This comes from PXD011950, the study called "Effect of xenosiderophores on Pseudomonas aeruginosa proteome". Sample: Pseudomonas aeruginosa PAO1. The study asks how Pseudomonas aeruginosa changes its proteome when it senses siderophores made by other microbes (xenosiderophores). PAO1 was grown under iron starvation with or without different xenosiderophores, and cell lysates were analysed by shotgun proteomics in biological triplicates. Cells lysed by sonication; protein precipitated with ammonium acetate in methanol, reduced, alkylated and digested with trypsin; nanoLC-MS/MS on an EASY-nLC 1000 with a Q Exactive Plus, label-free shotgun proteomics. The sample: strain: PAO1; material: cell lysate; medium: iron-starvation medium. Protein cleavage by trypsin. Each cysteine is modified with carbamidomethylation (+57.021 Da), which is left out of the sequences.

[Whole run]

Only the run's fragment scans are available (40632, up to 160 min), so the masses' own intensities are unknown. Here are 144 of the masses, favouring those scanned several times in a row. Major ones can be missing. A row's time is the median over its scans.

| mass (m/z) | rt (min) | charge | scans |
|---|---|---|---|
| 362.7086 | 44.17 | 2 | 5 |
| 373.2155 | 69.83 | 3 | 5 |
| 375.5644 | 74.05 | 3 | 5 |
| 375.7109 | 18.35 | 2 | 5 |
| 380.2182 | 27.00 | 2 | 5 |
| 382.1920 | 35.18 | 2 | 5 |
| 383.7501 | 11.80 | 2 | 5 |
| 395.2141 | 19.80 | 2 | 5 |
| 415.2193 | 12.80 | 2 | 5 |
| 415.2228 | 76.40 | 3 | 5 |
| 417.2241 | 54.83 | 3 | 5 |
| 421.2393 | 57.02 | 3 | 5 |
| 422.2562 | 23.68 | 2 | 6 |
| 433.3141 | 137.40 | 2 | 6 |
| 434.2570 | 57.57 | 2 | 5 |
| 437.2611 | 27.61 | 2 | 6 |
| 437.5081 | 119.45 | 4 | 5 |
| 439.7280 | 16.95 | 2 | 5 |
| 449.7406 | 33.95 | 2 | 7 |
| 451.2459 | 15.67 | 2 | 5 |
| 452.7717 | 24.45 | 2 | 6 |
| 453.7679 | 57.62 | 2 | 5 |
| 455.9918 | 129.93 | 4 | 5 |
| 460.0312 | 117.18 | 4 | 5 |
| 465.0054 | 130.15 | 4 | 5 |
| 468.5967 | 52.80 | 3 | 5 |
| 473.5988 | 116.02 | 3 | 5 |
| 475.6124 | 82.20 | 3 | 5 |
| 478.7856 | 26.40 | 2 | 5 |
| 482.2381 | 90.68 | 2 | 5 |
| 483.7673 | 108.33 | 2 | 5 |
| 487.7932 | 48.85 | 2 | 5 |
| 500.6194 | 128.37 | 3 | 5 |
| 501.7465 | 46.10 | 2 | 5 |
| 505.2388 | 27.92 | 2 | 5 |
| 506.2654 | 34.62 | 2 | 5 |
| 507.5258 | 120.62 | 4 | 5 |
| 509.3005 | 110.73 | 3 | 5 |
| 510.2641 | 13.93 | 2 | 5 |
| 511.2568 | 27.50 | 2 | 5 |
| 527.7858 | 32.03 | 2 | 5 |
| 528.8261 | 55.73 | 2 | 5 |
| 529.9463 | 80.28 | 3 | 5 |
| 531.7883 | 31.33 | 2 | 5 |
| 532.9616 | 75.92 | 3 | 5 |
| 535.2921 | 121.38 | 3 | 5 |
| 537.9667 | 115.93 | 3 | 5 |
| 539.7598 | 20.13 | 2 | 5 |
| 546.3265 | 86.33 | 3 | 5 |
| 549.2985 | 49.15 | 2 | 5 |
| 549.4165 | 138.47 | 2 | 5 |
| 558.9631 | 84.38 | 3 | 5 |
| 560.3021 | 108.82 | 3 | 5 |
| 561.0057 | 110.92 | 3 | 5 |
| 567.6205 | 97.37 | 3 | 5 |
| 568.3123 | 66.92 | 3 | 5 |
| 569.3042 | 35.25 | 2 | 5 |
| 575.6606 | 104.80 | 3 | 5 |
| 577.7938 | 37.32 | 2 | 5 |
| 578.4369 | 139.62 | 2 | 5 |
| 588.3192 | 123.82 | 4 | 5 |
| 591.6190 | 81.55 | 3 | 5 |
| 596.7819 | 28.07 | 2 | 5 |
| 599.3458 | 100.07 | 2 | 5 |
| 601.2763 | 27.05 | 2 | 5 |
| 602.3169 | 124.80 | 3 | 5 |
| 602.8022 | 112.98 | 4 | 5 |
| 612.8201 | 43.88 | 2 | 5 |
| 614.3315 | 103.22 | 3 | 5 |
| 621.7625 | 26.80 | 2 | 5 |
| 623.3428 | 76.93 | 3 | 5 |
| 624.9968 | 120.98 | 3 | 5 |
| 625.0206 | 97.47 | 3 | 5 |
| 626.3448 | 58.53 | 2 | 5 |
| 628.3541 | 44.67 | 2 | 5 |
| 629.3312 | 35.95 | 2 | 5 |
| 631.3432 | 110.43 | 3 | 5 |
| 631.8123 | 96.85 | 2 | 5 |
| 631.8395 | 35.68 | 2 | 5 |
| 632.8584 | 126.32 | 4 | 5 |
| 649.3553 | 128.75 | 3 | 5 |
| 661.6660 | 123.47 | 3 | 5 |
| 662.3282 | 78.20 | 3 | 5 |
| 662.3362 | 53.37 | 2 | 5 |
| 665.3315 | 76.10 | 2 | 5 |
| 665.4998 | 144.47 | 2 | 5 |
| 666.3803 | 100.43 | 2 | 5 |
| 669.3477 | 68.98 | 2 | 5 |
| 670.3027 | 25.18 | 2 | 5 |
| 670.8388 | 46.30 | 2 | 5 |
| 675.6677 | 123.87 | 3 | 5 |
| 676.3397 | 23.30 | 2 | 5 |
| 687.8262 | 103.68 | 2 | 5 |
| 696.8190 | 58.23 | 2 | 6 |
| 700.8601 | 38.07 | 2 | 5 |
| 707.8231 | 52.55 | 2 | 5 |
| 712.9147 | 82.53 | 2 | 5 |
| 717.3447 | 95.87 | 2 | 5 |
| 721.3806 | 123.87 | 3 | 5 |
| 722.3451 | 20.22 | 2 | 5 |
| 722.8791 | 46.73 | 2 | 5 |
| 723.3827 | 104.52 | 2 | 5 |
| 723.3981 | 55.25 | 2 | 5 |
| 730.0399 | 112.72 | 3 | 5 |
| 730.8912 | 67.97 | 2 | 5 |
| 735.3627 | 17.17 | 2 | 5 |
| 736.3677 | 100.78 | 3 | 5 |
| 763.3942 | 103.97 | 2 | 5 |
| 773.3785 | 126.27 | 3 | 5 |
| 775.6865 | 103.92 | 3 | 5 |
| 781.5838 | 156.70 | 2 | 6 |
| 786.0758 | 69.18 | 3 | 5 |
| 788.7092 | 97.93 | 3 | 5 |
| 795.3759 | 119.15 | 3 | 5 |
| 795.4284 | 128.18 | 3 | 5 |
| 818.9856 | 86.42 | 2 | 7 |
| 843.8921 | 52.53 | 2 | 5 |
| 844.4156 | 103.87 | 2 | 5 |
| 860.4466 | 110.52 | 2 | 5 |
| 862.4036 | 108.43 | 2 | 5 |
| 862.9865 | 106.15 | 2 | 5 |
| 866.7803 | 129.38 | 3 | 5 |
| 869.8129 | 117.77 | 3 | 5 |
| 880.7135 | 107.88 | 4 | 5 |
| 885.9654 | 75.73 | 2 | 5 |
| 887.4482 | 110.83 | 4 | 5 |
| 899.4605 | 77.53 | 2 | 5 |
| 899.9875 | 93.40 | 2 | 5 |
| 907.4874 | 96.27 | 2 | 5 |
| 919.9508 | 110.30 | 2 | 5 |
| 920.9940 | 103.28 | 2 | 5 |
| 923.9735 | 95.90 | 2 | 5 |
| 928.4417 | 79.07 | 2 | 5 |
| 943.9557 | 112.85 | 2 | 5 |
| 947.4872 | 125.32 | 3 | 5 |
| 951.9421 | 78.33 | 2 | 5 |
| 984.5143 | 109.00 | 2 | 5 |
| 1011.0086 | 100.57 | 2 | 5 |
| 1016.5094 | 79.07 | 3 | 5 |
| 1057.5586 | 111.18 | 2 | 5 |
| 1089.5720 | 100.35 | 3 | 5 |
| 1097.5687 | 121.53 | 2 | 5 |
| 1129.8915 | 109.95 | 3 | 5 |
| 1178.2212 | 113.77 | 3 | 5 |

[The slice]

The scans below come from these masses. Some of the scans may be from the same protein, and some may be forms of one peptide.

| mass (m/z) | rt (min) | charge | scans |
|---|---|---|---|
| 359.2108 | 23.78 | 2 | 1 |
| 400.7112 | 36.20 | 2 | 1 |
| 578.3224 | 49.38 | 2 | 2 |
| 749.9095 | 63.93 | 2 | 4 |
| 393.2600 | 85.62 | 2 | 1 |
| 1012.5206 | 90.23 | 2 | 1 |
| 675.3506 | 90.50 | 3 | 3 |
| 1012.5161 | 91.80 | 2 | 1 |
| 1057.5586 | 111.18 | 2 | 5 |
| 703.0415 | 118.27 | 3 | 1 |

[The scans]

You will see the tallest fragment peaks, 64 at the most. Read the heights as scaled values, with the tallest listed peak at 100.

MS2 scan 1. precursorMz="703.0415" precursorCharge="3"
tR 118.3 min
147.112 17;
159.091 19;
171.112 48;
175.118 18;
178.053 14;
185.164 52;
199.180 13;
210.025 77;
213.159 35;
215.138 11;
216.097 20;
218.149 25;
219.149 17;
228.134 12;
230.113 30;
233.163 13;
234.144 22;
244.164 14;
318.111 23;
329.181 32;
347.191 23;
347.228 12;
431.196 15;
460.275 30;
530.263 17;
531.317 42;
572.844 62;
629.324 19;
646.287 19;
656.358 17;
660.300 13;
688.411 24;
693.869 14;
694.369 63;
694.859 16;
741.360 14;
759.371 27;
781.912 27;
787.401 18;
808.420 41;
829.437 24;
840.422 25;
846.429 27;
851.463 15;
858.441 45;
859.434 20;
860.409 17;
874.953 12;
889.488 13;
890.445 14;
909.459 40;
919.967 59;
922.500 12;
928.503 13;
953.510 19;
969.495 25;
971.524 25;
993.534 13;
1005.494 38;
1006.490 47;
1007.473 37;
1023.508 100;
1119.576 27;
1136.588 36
What each peak is: 147.112 -> y1, 185.164 -> a2, 213.159 -> b2, 215.138 -> LT internal, 216.097 -> NT internal, 218.149 -> y2, 228.134 -> QV internal, 230.113 -> TQ internal, 318.111 -> DMA internal, 329.181 -> y3-H2O, 347.191 -> y3, 431.196 -> DMAL internal, 460.275 -> y4, 531.317 -> y5, 656.358 -> b6, 694.369 -> y6, 787.401 -> b7, 808.420 -> y7, 840.422 -> b8-H2O, 858.441 -> b8, 909.459 -> y8, 953.510 -> b9-H2O, 971.524 -> b9, 1005.494 -> y9-H2O, 1006.490 -> y9-NH3, 1023.508 -> y9, 1119.576 -> y10-NH3, 1136.588 -> y10
Peptide candidates:
* VLTQVDMALINTNYALEAK	0.99
Protein: Probable TonB-dependent receptor (PA5505, Q9HT68)

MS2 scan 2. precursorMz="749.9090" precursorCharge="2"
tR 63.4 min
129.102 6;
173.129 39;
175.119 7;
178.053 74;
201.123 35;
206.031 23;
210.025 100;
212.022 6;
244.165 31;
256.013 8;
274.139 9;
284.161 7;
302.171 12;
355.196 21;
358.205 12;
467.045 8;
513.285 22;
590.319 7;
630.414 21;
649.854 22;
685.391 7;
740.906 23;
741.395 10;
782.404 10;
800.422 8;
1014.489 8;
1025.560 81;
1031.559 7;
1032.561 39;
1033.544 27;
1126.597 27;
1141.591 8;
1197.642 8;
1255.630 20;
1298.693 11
What each peak is: 129.102 -> y1-H2O, 173.129 -> a2, 201.123 -> b2, 244.165 -> y2, 274.139 -> TAT internal, 284.161 -> b3-H2O, 302.171 -> b3, 355.196 -> b4-H2O, 358.205 -> y3, 513.285 -> y9 2+, 590.319 -> y11-H2O 2+, 649.854 -> y12 2+, 685.391 -> y6, 740.906 -> precursor-H2O 2+, 741.395 -> precursor-NH3 2+, 782.404 -> y7-H2O, 800.422 -> y7, 1025.560 -> y9, 1126.597 -> y10, 1141.591 -> b11, 1197.642 -> y11, 1255.630 -> b12, 1298.693 -> y12
Peptide candidates:
* SITATPKDIVDNPK	0.99
Protein: Probable TonB-dependent receptor (PA5505, Q9HT68)

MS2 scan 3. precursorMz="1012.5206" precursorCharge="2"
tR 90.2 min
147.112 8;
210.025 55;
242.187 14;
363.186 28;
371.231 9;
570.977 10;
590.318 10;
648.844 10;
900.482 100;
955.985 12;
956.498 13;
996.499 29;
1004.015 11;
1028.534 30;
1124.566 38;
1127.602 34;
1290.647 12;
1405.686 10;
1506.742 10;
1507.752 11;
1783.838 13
What each peak is: 147.112 -> y1, 242.187 -> b2, 363.186 -> y3, 371.231 -> b3, 590.318 -> y5, 900.482 -> y8, 955.985 -> y16 2+, 996.499 -> b8, 1004.015 -> precursor-NH3 2+, 1028.534 -> y9, 1124.566 -> b9, 1127.602 -> y10, 1290.647 -> y11, 1405.686 -> y12, 1506.742 -> y13, 1507.752 -> y13 iso1
Peptide candidates:
* IKEFTDYVQPNVQVSEK	0.99
Protein: Probable TonB-dependent receptor (PA5505, Q9HT68)

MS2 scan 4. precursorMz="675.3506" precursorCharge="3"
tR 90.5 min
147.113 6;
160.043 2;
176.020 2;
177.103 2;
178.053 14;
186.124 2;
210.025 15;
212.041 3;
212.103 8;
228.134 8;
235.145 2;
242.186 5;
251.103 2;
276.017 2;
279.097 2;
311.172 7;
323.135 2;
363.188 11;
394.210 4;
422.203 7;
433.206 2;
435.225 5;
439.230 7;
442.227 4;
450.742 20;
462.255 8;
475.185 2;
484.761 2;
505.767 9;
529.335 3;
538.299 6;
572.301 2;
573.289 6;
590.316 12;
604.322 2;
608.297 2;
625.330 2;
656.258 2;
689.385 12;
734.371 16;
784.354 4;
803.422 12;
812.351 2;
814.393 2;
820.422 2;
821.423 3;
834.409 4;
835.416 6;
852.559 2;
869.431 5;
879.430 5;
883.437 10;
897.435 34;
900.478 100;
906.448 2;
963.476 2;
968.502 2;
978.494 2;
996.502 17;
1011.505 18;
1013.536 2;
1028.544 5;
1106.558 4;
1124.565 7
Same neutral mass as scan 3, in a different charge state and at about the same time. Recurring here: scan 3's b2, b8, b9, y1, y3, y5, y8 and y9.
What each peak is: 147.113 -> y1, 212.103 -> PN internal, 228.134 -> VQ internal, 242.186 -> b2, 251.103 -> DY-CO internal, 279.097 -> DY internal, 311.172 -> PNV internal, 363.188 -> y3, 439.230 -> VQPN internal, 442.227 -> y8-NH3 2+, 450.742 -> y8 2+, 462.255 -> y4, 505.767 -> y9-H2O 2+, 538.299 -> PNVQV internal, 572.301 -> y5-H2O, 573.289 -> y5-NH3, 590.316 -> y5, 625.330 -> PNVQVS internal, 689.385 -> y6, 734.371 -> b6, 803.422 -> y7, 879.430 -> b7-H2O, 897.435 -> b7, 900.478 -> y8, 968.502 -> a8, 978.494 -> b8-H2O, 996.502 -> b8, 1011.505 -> y9-NH3, 1028.544 -> y9, 1106.558 -> b9-H2O, 1124.565 -> b9
Peptide candidates:
* IKEFTDYVQPNVQVSEK	0.99
Protein: Probable TonB-dependent receptor (PA5505, Q9HT68)

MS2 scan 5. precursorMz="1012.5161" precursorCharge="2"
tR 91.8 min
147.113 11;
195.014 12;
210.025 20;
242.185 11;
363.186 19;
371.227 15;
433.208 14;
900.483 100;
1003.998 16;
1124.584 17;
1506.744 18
Same precursor as scan 3, but 2 min later. The peaks in common include scan 3's b2, b3, b9, y1, y3, y8 and y13.
What each peak is: 147.113 -> y1, 242.185 -> b2, 363.186 -> y3, 371.227 -> b3, 900.483 -> y8, 1003.998 -> precursor-NH3 2+, 1124.584 -> b9, 1506.744 -> y13
Peptide candidates:
* IKEFTDYVQPNVQVSEK	0.90
Protein: Probable TonB-dependent receptor (PA5505, Q9HT68)

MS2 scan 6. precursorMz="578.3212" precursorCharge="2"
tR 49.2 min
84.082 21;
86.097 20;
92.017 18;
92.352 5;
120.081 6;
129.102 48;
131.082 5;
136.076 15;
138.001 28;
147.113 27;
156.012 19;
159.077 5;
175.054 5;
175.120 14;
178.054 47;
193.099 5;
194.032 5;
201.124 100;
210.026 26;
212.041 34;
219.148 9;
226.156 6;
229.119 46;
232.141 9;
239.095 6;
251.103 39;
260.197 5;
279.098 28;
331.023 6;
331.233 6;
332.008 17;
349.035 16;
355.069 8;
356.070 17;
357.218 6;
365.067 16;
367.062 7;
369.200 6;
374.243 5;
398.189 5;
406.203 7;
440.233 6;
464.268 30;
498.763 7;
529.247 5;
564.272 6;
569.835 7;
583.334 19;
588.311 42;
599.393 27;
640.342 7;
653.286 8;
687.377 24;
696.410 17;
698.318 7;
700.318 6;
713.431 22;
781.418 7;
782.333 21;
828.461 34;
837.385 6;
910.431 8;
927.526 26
What each peak is: 84.082 -> K-NH3 immonium, 86.097 -> L/I immonium, 129.102 -> y1-H2O, 147.113 -> y1, 201.124 -> a2, 229.119 -> b2, 260.197 -> y2, 357.218 -> y6 2+, 374.243 -> y3, 464.268 -> y8 2+, 599.393 -> y5, 696.410 -> y6-NH3, 713.431 -> y6, 828.461 -> y7, 927.526 -> y8
Peptide candidates:
* DIVDNPKNIK	0.99
Protein: Probable TonB-dependent receptor (PA5505, Q9HT68)

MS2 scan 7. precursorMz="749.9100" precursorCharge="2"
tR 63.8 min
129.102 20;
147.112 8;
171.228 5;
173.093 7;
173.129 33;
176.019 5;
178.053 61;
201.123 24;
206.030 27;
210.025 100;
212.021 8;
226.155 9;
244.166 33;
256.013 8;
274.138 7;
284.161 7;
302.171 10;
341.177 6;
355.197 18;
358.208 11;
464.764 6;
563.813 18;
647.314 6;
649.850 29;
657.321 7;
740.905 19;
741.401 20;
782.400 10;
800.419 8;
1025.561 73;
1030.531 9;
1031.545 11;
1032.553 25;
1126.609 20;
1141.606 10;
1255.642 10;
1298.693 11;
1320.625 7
Same precursor as scan 2 and at about the same time. Shared peaks include scan 2's b12, y2, y3, y7, y9, y10, y12 and y12 2+.
What each peak is: 129.102 -> y1-H2O, 147.112 -> y1, 173.093 -> TA internal, 173.129 -> a2, 201.123 -> b2, 226.155 -> y2-H2O, 244.166 -> y2, 274.138 -> TAT internal, 284.161 -> b3-H2O, 302.171 -> b3, 355.197 -> b4-H2O, 358.208 -> y3, 464.764 -> y8 2+, 563.813 -> y10 2+, 649.850 -> y12 2+, 740.905 -> precursor-H2O 2+, 741.401 -> precursor-NH3 2+, 782.400 -> y7-H2O, 800.419 -> y7, 1025.561 -> y9, 1126.609 -> y10, 1141.606 -> b11, 1255.642 -> b12, 1298.693 -> y12
Peptide candidates:
* SITATPKDIVDNPK	0.99
Protein: Probable TonB-dependent receptor (PA5505, Q9HT68)

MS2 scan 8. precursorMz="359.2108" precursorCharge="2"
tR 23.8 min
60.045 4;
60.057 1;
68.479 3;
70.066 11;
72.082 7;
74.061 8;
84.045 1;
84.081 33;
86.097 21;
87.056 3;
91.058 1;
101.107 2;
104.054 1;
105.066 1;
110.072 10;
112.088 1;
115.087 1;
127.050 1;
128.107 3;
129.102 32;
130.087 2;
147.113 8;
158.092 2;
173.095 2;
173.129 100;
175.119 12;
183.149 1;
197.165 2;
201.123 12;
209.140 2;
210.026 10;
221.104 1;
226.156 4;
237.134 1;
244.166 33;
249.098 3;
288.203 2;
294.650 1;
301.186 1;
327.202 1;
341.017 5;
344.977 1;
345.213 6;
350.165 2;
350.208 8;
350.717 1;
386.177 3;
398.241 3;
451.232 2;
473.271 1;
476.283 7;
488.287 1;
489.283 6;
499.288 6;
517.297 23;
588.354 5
Against scan 2, the neutral mass is about 781.40 Da lighter. Recurring here: scan 2's b2 and y2. Moved by the same mass: that scan's y12 to 517.297 (y5 here).
What each peak is: 60.045 -> a1, 70.066 -> P immonium, 74.061 -> T immonium, 84.081 -> K-NH3 immonium, 86.097 -> L/I immonium, 101.107 -> K immonium, 129.102 -> y1-H2O, 130.087 -> y1-NH3, 147.113 -> y1, 173.129 -> a2, 201.123 -> b2, 226.156 -> y2-H2O, 244.166 -> y2, 327.202 -> y3-H2O, 345.213 -> y3, 350.208 -> precursor-H2O 2+, 398.241 -> y4-H2O, 499.288 -> y5-H2O, 517.297 -> y5
Peptide candidates:
* SITATPK	0.95
Protein: Probable TonB-dependent receptor (PA5505, Q9HT68)

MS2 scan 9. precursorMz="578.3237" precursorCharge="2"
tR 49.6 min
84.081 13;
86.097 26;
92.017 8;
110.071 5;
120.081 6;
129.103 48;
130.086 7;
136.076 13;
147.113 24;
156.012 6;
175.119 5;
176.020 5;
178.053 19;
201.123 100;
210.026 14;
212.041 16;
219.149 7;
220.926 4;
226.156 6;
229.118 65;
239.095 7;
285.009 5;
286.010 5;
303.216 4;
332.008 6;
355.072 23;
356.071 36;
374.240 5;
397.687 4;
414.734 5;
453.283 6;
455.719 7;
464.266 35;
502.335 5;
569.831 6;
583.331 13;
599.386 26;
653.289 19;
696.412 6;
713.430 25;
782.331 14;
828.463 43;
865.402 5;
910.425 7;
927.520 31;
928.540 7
Same precursor as scan 6 and at about the same time. The peaks in common include that scan's b2, y1, y3, y5, y6, y7, y8 and y8 2+.
What each peak is: 84.081 -> K-NH3 immonium, 86.097 -> L/I immonium, 129.103 -> y1-H2O, 130.086 -> y1-NH3, 147.113 -> y1, 201.123 -> a2, 226.156 -> PK internal, 229.118 -> b2, 374.240 -> y3, 414.734 -> y7 2+, 453.283 -> PKNI internal, 464.266 -> y8 2+, 502.335 -> y4, 599.386 -> y5, 713.430 -> y6, 828.463 -> y7, 927.520 -> y8
Peptide candidates:
* DIVDNPKNIK	0.99
Protein: Probable TonB-dependent receptor (PA5505, Q9HT68)

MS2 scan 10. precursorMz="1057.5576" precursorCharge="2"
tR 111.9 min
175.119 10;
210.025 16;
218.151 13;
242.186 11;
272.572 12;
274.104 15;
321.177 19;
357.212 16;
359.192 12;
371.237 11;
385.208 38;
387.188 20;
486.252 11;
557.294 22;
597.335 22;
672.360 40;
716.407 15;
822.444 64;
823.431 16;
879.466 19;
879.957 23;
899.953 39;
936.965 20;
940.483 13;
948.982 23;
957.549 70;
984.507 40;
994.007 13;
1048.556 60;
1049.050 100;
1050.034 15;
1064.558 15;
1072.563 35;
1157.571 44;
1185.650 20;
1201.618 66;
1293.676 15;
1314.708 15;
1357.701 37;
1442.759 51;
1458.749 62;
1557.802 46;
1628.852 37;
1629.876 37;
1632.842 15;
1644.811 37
What each peak is: 274.104 -> b3, 321.177 -> y3, 359.192 -> a4, 387.188 -> b4, 486.252 -> b5, 557.294 -> b6, 822.444 -> y8, 984.507 -> b20 2+, 1048.556 -> precursor-H2O 2+, 1049.050 -> precursor-NH3 2+, 1064.558 -> y10, 1201.618 -> y11, 1357.701 -> y13, 1458.749 -> y14, 1557.802 -> y15, 1628.852 -> y16
Peptide candidates:
* GTDLVAVTGVHIEPLGAYSSK	0.99
Protein: Probable TonB-dependent receptor (PA5505, Q9HT68)
Looks chimeric with: IKDLSDEQIDQLRNEVAK/2 at m/z 1057.56, with 218.151 -> y2, 242.186 -> b2, 357.212 -> b3, 716.407 -> y6, 957.549 -> y8, 1157.571 -> b10, 1185.650 -> y10, 1442.759 -> y12, 1644.811 -> y14

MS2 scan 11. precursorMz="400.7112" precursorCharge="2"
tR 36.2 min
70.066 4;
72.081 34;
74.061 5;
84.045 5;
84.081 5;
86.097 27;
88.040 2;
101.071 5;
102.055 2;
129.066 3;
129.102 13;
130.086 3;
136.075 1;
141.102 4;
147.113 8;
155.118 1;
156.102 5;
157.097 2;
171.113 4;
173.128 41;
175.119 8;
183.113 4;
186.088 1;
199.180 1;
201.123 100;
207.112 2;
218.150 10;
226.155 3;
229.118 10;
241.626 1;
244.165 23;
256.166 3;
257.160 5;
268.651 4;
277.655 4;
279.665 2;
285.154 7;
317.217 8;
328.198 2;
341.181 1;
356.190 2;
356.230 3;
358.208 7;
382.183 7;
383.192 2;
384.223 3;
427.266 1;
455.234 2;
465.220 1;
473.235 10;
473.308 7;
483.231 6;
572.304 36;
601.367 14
Relative to scan 6, this peptide measures about 355.22 Da lighter. The peaks in common include scan 6's b2 and y1. Moved by the same mass: that scan's y5 to 244.165 (y2 here), y6 to 358.208 (y3 here), y7 to 473.235 (y4 here), y8 to 572.304 (y5 here).
What each peak is: 70.066 -> P immonium, 72.081 -> V immonium, 84.081 -> K-NH3 immonium, 86.097 -> L/I immonium, 88.040 -> a1, 129.102 -> y1-H2O, 130.086 -> y1-NH3, 147.113 -> y1, 201.123 -> a2, 226.155 -> y2-H2O, 229.118 -> b2, 244.165 -> y2, 341.181 -> y3-NH3, 358.208 -> y3, 473.235 -> y4, 572.304 -> y5
Peptide candidates:
* DIVDNPK	0.99
Protein: Probable TonB-dependent receptor (PA5505, Q9HT68)

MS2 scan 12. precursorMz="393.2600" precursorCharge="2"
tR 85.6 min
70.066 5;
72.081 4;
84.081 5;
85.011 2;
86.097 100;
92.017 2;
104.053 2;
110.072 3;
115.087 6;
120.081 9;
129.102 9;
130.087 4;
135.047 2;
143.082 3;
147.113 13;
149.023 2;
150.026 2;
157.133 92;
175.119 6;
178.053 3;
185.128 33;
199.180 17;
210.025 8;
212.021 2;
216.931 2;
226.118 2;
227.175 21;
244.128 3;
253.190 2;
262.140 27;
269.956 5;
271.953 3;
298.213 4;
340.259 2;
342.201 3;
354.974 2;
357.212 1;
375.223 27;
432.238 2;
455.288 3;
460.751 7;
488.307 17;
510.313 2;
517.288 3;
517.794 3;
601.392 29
What each peak is: 84.081 -> K-NH3 immonium, 86.097 -> L/I immonium, 129.102 -> y1-H2O, 130.087 -> y1-NH3, 147.113 -> y1, 157.133 -> a2, 185.128 -> b2, 199.180 -> LL-CO internal, 227.175 -> LL internal, 244.128 -> y2-H2O, 262.140 -> y2, 298.213 -> b3, 340.259 -> LLL internal, 342.201 -> LLD internal, 357.212 -> y3-H2O, 375.223 -> y3, 455.288 -> LLLD internal, 488.307 -> y4, 601.392 -> y5
Peptide candidates:
* ALLLLDK	0.99
Protein: Probable TonB-dependent receptor (PA5505, Q9HT68)

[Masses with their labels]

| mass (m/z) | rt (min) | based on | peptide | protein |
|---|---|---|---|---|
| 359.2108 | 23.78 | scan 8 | SITATPK | Probable TonB-dependent receptor (Q9HT68) |
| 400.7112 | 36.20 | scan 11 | DIVDNPK | Probable TonB-dependent receptor (Q9HT68) |
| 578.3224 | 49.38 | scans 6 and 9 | DIVDNPKNIK | Probable TonB-dependent receptor (Q9HT68) |
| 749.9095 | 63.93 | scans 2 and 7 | SITATPKDIVDNPK | Probable TonB-dependent receptor (Q9HT68) |
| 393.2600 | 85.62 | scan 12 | ALLLLDK | Probable TonB-dependent receptor (Q9HT68) |
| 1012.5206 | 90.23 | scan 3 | IKEFTDYVQPNVQVSEK | Probable TonB-dependent receptor (Q9HT68) |
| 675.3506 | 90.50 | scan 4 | IKEFTDYVQPNVQVSEK | Probable TonB-dependent receptor (Q9HT68) |
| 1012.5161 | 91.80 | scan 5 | IKEFTDYVQPNVQVSEK | Probable TonB-dependent receptor (Q9HT68) |
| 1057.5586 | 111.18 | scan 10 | GTDLVAVTGVHIEPLGAYSSK | Probable TonB-dependent receptor (Q9HT68) |
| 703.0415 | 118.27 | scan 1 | VLTQVDMALINTNYALEAK | Probable TonB-dependent receptor (Q9HT68) |

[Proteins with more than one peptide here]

- Scans 1, 2, 3, 4, 5, 6, 7, 8, 9, 10, 11 and 12: 8 peptides of Probable TonB-dependent receptor (PA5505, Q9HT68). These scans cover residues 54-70, 91-111, 136-142, 153-169 and 181-199 of its 260 residues.